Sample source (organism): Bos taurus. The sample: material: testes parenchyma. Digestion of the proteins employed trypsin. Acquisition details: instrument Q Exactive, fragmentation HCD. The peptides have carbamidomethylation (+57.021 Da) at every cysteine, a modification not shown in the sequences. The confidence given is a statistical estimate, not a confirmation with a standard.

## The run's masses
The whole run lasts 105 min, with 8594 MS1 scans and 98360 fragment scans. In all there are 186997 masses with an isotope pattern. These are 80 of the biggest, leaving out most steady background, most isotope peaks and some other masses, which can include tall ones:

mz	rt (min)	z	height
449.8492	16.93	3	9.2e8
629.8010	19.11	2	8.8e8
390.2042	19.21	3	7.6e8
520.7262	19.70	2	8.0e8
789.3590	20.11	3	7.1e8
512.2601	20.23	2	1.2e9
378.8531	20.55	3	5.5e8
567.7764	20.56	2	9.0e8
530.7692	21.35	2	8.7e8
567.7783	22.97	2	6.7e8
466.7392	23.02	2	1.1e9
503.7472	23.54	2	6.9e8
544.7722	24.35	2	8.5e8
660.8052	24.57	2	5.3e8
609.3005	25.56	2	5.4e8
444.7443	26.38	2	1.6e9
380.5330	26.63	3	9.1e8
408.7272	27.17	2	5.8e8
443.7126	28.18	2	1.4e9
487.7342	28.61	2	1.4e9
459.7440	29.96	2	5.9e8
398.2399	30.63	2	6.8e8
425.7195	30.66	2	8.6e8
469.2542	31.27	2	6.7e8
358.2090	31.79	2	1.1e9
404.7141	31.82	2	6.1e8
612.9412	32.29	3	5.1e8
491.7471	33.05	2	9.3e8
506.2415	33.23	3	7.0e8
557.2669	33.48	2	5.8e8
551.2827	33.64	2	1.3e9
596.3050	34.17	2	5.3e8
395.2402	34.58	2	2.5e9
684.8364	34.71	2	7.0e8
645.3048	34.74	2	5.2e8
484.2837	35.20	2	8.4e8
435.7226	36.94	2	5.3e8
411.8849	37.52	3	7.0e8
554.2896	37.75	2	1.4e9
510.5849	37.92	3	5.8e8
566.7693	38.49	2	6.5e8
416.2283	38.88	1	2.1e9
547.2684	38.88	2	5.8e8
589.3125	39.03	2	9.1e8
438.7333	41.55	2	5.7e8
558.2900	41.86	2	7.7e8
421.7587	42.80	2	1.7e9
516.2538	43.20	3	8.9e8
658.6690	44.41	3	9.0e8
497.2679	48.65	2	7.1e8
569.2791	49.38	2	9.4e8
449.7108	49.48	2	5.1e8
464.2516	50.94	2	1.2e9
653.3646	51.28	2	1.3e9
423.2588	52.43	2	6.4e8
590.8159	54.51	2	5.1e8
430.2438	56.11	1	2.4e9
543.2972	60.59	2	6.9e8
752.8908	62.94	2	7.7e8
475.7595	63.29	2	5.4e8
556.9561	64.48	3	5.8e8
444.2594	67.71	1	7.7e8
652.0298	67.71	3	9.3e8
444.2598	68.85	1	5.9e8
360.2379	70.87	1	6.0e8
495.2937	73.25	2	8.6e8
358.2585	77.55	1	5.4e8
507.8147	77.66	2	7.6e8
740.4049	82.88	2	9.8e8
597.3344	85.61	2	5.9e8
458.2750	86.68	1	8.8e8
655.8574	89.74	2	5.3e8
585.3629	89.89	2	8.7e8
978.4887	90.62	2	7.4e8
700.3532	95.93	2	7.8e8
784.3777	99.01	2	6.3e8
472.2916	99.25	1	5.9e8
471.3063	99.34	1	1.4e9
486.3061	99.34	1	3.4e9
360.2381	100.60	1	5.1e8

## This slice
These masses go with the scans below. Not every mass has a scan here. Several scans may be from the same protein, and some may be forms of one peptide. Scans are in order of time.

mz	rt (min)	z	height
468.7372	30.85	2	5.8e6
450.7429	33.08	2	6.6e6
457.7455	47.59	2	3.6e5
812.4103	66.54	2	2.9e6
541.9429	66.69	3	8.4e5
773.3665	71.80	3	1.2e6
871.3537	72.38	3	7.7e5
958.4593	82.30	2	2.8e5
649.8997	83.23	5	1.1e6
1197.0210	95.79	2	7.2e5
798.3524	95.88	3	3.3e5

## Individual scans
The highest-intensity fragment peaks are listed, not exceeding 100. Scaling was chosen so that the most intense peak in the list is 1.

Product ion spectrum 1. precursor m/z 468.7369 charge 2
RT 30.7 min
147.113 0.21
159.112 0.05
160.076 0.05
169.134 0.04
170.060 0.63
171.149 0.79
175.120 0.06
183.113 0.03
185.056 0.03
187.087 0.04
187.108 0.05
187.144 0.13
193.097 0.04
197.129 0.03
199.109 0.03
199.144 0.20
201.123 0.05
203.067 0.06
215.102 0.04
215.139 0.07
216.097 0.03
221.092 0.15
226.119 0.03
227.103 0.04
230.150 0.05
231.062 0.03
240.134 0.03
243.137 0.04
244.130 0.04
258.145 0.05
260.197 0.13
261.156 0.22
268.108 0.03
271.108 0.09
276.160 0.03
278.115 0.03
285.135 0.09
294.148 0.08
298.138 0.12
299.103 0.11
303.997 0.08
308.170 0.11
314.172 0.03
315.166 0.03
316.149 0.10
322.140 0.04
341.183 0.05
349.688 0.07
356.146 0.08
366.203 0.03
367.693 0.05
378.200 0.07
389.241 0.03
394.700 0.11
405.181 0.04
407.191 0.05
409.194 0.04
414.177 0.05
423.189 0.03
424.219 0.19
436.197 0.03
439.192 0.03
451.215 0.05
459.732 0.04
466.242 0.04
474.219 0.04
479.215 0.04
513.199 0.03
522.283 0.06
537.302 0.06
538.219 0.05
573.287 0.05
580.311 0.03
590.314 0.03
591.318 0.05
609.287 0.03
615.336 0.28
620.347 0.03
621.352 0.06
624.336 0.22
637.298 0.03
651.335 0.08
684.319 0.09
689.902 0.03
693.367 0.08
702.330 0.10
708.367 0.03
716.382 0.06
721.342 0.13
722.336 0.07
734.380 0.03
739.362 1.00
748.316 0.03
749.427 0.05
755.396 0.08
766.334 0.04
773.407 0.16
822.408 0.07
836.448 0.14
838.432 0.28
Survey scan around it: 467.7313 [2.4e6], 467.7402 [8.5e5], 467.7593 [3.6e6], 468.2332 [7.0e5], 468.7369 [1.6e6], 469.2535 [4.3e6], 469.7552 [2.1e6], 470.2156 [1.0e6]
Sequence: YGTPEELK
Chance of being right: 99%
From: 1,4-alpha-glucan-branching enzyme (GBE1, A0A3Q1MPG8)
Peaks accounted for: 615.336 (y5), 147.113 (y1), 773.407 (y7), 221.092 (b2), 260.197 (y2), 308.170 (y5++), 755.396 (y7-H2O), 294.148 (a3), 378.200 (y7-H2O++), 349.688 (y6-H2O++), 716.382 (y6), 322.140 (b3), 459.732 (parent-H2O++), 193.097 (a2), 389.241 (y3)
Likely interfering peptide: VVDSLYNK (2+), giving 199.144 (b2), 261.156 (y2), 314.172 (b3), 424.219 (y3), 537.302 (y4), 624.336 (y5), 739.362 (y6), 838.432 (y7)

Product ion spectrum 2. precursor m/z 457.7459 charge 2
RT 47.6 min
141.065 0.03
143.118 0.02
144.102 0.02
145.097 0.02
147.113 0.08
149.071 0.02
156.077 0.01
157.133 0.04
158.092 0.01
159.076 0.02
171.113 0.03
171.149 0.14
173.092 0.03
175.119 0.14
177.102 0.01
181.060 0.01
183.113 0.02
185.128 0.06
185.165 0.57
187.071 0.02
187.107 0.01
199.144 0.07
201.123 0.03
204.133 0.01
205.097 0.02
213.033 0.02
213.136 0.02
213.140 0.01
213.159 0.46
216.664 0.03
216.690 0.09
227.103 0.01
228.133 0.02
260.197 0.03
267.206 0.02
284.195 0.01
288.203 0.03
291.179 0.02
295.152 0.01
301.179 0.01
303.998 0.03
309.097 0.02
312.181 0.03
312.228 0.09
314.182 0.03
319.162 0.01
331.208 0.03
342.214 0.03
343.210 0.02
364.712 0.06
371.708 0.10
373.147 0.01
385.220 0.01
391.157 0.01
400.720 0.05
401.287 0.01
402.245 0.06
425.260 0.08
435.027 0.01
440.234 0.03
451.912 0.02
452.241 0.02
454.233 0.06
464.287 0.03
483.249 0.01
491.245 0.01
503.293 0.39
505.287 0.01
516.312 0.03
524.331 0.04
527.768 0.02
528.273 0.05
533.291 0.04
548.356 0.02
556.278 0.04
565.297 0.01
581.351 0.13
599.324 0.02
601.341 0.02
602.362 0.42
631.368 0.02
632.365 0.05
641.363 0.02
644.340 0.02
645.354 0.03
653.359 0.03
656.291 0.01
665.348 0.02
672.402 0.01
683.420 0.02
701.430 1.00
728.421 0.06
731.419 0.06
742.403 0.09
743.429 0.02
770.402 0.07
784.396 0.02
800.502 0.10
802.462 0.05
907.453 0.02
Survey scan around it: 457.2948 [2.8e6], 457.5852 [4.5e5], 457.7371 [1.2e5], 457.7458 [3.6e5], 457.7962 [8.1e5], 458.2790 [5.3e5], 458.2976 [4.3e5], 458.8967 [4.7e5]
Sequence: ADFGVLHR
Chance of being right: 85%
Other candidates: something else (prob. 15%)
From: Threonine--tRNA ligase 1, cytoplasmic (TARS1, Q3ZBV8) (or a close relative)
Peaks accounted for: 175.119 (y1), 581.351 (y5), 425.260 (y3), 728.421 (y6), 364.712 (y6++), 524.331 (y4), 312.181 (y2), 187.071 (b2), 291.179 (y5++), 159.076 (a2), 158.092 (y1-NH3), 391.157 (b4), 373.147 (b4-H2O), 295.152 (y2-NH3)

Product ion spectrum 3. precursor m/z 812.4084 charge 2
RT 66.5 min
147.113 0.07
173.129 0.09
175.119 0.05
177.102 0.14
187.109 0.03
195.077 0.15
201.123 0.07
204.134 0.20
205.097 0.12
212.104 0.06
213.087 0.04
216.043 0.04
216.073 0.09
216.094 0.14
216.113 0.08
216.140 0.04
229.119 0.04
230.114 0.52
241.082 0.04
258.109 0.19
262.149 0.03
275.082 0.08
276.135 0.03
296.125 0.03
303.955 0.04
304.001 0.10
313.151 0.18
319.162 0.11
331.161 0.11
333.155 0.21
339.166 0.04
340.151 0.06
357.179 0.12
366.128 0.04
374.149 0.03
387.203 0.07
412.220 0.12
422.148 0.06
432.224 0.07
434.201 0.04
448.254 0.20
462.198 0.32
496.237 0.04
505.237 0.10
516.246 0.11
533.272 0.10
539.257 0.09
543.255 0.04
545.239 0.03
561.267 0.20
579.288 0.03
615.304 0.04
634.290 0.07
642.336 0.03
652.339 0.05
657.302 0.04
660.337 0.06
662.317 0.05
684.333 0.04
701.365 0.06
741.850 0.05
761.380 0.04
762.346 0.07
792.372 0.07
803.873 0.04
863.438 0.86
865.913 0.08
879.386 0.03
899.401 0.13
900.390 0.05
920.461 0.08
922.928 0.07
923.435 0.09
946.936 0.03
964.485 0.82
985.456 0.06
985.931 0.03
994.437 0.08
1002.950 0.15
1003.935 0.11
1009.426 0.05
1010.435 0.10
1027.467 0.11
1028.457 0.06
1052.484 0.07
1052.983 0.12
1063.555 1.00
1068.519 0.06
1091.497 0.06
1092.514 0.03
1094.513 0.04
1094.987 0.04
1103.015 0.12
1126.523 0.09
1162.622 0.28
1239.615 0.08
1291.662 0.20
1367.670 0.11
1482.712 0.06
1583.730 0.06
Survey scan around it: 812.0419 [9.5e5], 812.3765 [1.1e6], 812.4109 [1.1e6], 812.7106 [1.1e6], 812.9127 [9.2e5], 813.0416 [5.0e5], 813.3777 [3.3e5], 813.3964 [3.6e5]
Sequence: GFQEVVTPNIYNSR
Chance of being right: 99%
From: Threonine--tRNA ligase 1, cytoplasmic (TARS1, Q3ZBV8)
Peaks accounted for: 1063.555 (y9), 863.438 (y7), 964.485 (y8), 462.198 (b4), 1162.622 (y10), 333.155 (b3), 561.267 (b5), 1291.662 (y11), 258.109 (internal QE), 313.151 (internal TPN), 177.102 (a2), 205.097 (b2), 412.220 (internal VTPN), 357.179 (internal QEV), 533.272 (a5), 539.257 (y4), 173.129 (internal VT-CO), 201.123 (internal VT), 432.224 (y7++), 660.337 (b6), 212.104 (internal PN), 701.365 (y12-H2O++), 175.119 (y1), 652.339 (y5), 339.166 (internal QEV-H2O), 543.255 (b5-H2O), 434.201 (a4), 229.119 (internal EV), 761.380 (b7), 276.135 (internal FQ), 262.149 (y2)
Likely interfering peptide: TQTVCNFTDGALVQHQEWDGK (3+), giving 147.113 (y1), 204.134 (y2), 230.114 (b2), 319.162 (y3), 331.161 (b3), 505.237 (y4), 762.346 (y6), 899.401 (y7), 1126.523 (y9), 1239.615 (y10), 1367.670 (y12)

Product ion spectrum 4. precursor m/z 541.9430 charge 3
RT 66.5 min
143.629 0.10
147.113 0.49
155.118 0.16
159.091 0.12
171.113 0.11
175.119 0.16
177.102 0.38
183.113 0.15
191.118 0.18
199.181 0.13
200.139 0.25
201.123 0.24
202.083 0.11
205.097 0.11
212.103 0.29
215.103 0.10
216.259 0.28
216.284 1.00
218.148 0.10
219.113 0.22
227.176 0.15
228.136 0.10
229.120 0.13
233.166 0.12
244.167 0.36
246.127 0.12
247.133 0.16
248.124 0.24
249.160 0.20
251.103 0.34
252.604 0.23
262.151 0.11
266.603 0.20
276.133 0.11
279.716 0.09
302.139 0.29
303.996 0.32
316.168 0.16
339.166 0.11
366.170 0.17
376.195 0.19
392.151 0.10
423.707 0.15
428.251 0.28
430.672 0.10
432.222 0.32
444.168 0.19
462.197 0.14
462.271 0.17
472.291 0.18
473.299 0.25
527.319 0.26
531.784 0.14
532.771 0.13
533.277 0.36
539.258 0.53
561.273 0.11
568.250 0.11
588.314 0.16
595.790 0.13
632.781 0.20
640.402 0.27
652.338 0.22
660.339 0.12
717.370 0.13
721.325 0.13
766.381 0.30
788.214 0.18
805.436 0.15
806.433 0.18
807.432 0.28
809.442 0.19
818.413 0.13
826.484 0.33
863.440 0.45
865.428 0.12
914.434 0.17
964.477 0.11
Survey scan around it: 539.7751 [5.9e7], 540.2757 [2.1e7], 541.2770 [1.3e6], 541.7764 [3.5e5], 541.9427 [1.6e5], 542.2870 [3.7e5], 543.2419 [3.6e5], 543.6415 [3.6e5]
Same neutral mass as scan 3, at another charge and at about the same time. Recurring here: scan 3's b6, y1, y2, y4, y5, y7, y7++ and y8.
Sequence: GFQEVVTPNIYNSR
Chance of being right: 99%
From: Threonine--tRNA ligase 1, cytoplasmic (TARS1, Q3ZBV8)
Peaks accounted for: 539.258 (y4), 863.440 (y7), 177.102 (a2), 432.222 (y7++), 766.381 (y6), 652.338 (y5), 376.195 (y3), 175.119 (y1), 423.707 (y7-NH3++), 462.197 (b4), 660.339 (b6), 262.151 (y2), 964.477 (y8), 205.097 (b2), 561.273 (b5)

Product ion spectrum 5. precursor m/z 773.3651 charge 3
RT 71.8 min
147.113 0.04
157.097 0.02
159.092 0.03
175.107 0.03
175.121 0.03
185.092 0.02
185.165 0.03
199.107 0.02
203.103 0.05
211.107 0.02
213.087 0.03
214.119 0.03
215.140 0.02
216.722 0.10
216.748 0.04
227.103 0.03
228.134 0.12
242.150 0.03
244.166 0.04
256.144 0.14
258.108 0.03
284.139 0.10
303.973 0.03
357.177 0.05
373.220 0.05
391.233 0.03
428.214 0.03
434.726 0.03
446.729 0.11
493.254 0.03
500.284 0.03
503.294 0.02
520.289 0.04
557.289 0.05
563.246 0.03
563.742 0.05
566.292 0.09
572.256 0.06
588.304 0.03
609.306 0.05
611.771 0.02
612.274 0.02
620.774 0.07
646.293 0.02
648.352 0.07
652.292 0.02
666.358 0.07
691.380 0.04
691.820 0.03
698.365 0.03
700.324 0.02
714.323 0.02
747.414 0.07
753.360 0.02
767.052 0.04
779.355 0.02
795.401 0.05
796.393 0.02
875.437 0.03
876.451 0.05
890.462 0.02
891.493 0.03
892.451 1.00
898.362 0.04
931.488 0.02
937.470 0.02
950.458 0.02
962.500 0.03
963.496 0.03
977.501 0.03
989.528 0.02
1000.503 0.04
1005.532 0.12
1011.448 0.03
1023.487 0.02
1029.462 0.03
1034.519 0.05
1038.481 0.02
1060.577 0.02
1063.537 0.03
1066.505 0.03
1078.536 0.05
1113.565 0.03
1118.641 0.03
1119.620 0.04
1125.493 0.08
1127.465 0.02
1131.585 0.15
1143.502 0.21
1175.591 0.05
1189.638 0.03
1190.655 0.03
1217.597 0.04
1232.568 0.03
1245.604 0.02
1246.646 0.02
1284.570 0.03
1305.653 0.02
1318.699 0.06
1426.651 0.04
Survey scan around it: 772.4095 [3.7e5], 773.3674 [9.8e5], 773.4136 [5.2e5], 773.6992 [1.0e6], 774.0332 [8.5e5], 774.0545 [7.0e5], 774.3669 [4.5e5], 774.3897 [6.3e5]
Sequence: EGSGDGGRAELNPWPEYINTR
Chance of being right: 90%
From: Threonine--tRNA ligase 1, cytoplasmic (TARS1, Q3ZBV8)
Peaks accounted for: 892.451 (y7), 1143.502 (b12), 256.144 (internal PW-CO), 446.729 (y7++), 284.139 (internal PW), 1125.493 (b12-H2O), 666.358 (y5), 620.774 (b13++), 648.352 (y5-H2O), 572.256 (b12++), 795.401 (y6), 1078.536 (y8), 563.742 (b12-NH3++), 1175.591 (y9), 1426.651 (b14), 898.362 (b10-H2O), 227.103 (internal PE), 1011.448 (b11-H2O), 1029.462 (b11), 563.246 (b12-H2O++), 159.092 (W immonium), 588.304 (y9++), 875.437 (y7-NH3), 175.121 (y1), 1066.505 (y19++), 612.274 (b13-NH3++), 503.294 (y4), 199.107 (internal PE-CO), 611.771 (b13-H2O++)
Likely interfering peptide: VQEAINSLGGSVFPK (2+), giving 147.113 (y1), 228.134 (b2), 244.166 (y2), 357.177 (b3), 391.233 (y3), 428.214 (b4), 691.380 (y7), 891.493 (y9), 1005.532 (y10), 1318.699 (y13)

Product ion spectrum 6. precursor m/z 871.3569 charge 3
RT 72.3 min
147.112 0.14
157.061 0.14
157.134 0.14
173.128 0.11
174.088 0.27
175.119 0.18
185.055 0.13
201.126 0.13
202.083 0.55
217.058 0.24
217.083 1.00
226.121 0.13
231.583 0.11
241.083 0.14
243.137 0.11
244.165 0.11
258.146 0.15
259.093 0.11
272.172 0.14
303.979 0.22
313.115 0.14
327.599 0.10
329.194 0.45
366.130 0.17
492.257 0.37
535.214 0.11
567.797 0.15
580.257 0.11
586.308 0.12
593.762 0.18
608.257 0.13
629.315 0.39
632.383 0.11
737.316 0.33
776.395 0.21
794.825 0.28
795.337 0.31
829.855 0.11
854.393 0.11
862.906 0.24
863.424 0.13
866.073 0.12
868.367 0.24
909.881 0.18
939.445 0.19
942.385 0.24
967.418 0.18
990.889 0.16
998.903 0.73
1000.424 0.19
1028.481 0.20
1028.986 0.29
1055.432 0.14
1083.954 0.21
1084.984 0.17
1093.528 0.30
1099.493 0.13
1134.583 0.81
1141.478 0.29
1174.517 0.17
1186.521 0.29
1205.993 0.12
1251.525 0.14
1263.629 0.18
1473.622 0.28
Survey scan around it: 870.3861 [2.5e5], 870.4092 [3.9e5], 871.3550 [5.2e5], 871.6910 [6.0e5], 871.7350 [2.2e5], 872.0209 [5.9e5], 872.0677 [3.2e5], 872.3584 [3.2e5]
Sequence: NSEDGLNM[+15.9949]FDGTESCYFHYGPR
Chance of being right: 99%
From: 1,4-alpha-glucan-branching enzyme (GBE1, A0A3Q1MPG8)
Peaks accounted for: 217.083 (internal SE), 998.903 (y16++), 202.083 (b2), 329.194 (y3), 629.315 (y5), 492.257 (y4), 737.316 (y12++), 1141.478 (y19++), 1186.521 (y9), 794.825 (y13++), 1473.622 (y12), 174.088 (a2), 868.367 (y14++), 776.395 (y6), 1083.954 (y18++), 939.445 (y7), 593.762 (y9++), 175.119 (y1), 1055.432 (y17++), 272.172 (y2), 313.115 (b3-H2O), 185.055 (b2-NH3), 1099.493 (y8), 1205.993 (y20++)

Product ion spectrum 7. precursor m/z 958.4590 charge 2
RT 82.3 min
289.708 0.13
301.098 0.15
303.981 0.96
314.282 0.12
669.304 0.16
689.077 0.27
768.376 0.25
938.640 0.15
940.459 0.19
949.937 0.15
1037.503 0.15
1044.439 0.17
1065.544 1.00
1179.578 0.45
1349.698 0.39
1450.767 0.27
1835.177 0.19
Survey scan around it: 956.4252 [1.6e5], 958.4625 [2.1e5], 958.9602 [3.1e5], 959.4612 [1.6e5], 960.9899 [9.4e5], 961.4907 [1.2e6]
Sequence: ASCFTGLNPTVVEEYTK
Chance of being right: 90%
From: Structural maintenance of chromosomes protein 5 (SMC5, F1MPW4)
Peaks accounted for: 1065.544 (y9), 1179.578 (y10), 1349.698 (y12), 1450.767 (y13), 768.376 (y6), 669.304 (y5), 301.098 (b3-H2O), 949.937 (parent-NH3++)

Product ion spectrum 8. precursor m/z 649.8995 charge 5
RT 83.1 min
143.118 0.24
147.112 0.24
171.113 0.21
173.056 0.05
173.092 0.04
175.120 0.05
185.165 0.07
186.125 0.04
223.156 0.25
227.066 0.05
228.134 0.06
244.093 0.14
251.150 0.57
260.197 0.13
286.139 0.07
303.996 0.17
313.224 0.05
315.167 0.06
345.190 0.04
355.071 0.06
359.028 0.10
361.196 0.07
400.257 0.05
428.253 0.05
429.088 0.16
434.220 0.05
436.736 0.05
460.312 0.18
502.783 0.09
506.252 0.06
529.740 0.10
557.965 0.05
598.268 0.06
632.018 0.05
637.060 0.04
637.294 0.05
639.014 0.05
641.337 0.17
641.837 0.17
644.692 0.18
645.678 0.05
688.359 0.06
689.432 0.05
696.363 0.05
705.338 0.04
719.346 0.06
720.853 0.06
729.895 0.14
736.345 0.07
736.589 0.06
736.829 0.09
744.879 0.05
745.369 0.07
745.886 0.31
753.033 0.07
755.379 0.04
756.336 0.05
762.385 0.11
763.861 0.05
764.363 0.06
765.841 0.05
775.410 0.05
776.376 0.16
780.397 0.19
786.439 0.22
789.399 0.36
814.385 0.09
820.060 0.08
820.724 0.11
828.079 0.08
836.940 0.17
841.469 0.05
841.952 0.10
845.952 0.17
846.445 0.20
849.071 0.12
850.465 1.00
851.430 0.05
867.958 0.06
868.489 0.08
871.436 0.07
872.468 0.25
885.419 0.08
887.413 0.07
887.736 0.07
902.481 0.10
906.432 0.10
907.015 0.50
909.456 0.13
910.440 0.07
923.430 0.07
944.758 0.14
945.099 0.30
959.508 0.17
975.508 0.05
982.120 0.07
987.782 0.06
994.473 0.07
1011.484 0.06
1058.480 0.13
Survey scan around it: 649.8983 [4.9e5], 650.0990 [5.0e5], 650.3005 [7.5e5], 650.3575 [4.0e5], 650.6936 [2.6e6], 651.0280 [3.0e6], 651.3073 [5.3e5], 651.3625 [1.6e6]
Sequence: VADQDGDSMATREELTAFLHPEEFPHM[+15.9949]R
Chance of being right: 90%
From: Reticulocalbin-3 (RCN3, Q2KJ39)
Peaks accounted for: 945.099 (y24+++ M+1), 143.118 (a2), 171.113 (b2), 776.376 (y19+++), 944.758 (y24+++), 1058.480 (y8), 849.071 (y21+++), 529.740 (y8++), 906.432 (y23+++), 814.385 (y13++), 820.060 (y20+++), 887.413 (y22+++), 286.139 (b3), 994.473 (y8-CH4SO), 719.346 (y11-H2O++), 598.268 (y9++), 764.363 (y12++ M+1), 763.861 (y12++), 175.120 (y1)

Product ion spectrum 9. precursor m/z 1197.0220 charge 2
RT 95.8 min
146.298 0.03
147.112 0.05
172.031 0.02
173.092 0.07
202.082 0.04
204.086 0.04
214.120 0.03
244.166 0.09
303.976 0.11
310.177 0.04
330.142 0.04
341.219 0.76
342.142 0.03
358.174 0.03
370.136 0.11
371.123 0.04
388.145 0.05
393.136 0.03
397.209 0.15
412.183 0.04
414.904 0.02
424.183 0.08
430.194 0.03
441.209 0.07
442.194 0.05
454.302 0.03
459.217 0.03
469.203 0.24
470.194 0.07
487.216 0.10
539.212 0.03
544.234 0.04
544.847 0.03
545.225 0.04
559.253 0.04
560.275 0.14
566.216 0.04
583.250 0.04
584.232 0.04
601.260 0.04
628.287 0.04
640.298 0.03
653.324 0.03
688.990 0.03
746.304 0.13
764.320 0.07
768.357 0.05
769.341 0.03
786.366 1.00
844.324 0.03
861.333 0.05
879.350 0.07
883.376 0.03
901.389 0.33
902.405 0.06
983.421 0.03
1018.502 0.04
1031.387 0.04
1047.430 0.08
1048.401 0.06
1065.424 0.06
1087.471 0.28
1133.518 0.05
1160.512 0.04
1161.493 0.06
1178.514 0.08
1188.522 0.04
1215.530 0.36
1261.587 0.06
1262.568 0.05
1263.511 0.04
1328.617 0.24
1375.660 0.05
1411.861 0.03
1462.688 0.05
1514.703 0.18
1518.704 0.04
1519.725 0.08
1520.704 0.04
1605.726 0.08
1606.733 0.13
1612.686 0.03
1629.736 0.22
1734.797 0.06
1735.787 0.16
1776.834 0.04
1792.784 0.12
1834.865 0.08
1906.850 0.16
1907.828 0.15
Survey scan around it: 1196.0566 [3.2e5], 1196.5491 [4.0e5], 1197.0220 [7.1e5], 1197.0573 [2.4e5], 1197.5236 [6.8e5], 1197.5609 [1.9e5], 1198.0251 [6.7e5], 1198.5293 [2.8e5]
Sequence: EGSNVNYDWIQWDPEYSYK
Chance of being right: 99%
From: 1,4-alpha-glucan-branching enzyme (GBE1, A0A3Q1MPG8)
Peaks accounted for: 786.366 (y6), 1215.530 (y9), 901.389 (y7), 1087.471 (y8), 469.203 (b5-H2O), 1328.617 (y10), 1629.736 (y12), 1514.703 (y11), 1906.850 (y14), 397.209 (y3), 560.275 (y4), 746.304 (b7-H2O), 1792.784 (y13), 370.136 (b4-H2O), 487.216 (b5), 1178.514 (b10), 1047.430 (b9-H2O), 470.194 (b5-NH3), 764.320 (b7), 879.350 (b8), 1048.401 (b9-NH3), 1065.424 (b9), 1161.493 (b10-NH3), 147.112 (y1), 768.357 (y6-H2O), 388.145 (b4), 861.333 (b8-H2O), 371.123 (b4-NH3), 1160.512 (b10-H2O), 310.177 (y2), 584.232 (b6-NH3), 202.082 (internal SN), 1188.522 (parent-NH3++), 583.250 (b6-H2O), 601.260 (b6), 883.376 (y7-H2O), 358.174 (internal GSNV), 214.120 (internal NV), 769.341 (y6-NH3), 1612.686 (y12-NH3), 459.217 (a5)

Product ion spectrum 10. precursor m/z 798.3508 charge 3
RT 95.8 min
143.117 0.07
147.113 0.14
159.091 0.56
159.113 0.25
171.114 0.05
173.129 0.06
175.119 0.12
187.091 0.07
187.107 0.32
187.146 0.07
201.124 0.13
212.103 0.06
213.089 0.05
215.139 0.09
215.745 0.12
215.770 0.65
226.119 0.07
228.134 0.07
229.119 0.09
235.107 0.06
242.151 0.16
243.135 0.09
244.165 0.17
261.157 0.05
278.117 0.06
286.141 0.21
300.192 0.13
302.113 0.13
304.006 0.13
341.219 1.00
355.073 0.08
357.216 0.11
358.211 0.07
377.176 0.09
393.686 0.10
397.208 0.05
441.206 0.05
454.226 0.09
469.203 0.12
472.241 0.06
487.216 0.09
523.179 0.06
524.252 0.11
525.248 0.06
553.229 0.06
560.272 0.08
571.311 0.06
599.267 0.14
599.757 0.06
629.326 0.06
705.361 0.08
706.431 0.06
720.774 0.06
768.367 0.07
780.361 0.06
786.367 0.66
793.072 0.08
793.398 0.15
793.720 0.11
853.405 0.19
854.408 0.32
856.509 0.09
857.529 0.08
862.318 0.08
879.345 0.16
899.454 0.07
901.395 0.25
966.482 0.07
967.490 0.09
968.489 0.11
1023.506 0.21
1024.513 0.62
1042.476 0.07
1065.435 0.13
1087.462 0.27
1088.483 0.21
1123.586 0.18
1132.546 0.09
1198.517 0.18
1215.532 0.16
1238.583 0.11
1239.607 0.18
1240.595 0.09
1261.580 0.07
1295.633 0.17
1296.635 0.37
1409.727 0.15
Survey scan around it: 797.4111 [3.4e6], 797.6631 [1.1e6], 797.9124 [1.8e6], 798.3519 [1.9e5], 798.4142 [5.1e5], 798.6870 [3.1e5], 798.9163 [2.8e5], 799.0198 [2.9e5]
Same neutral mass as scan 9, in a different charge state and at about the same time. Recurring here: that scan's b9, y1, y3, y4, y6, y7, y8 and y9.
Sequence: EGSNVNYDWIQWDPEYSYK
Chance of being right: 99%
From: 1,4-alpha-glucan-branching enzyme (GBE1, A0A3Q1MPG8)
Peaks accounted for: 786.367 (y6), 159.091 (W immonium), 1087.462 (y8), 901.395 (y7), 1198.517 (y9-NH3), 879.345 (b8), 1215.532 (y9), 147.113 (y1), 599.267 (y9-H2O++), 1065.435 (b9), 469.203 (b5-H2O), 393.686 (y6++), 487.216 (b5), 560.272 (y4), 862.318 (b8-NH3), 599.757 (y9-NH3++), 397.208 (y3)
Likely interfering peptide: SVLGDVGITEVFSDR (2+), giving 175.119 (y1), 187.107 (b2), 300.192 (b3), 357.216 (b4), 377.176 (y3), 472.241 (b5), 571.311 (b6), 853.405 (y7), 1023.506 (y9)

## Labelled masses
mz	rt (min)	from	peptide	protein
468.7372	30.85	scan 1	YGTPEELK	GBE1
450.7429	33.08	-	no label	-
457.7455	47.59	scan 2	ADFGVLHR	TARS1 (or a close relative)
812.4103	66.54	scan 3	GFQEVVTPNIYNSR	TARS1
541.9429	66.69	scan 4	GFQEVVTPNIYNSR	TARS1
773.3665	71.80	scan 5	EGSGDGGRAELNPWPEYINTR	TARS1
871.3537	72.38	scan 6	NSEDGLNM[+15.9949]FDGTESCYFHYGPR	GBE1
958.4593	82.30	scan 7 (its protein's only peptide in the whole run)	ASCFTGLNPTVVEEYTK	SMC5 (rests on one peptide)
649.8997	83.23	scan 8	VADQDGDSMATREELTAFLHPEEFPHM[+15.9949]R	RCN3
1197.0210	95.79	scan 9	EGSNVNYDWIQWDPEYSYK	GBE1
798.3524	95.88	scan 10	EGSNVNYDWIQWDPEYSYK	GBE1

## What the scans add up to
- Scans 1, 6, 9 and 10: 3 peptides of 1,4-alpha-glucan-branching enzyme (GBE1, A0A3Q1MPG8). These scans cover residues 170-188, 266-273 and 298-319 of its 705 residues.
- Scans 2, 3, 4 and 5: 3 peptides of Threonine--tRNA ligase 1, cytoplasmic (TARS1, Q3ZBV8). These scans cover residues 37-57, 368-381 and 435-442 of its 723 residues. 1 of the peptides could also come from a close relative.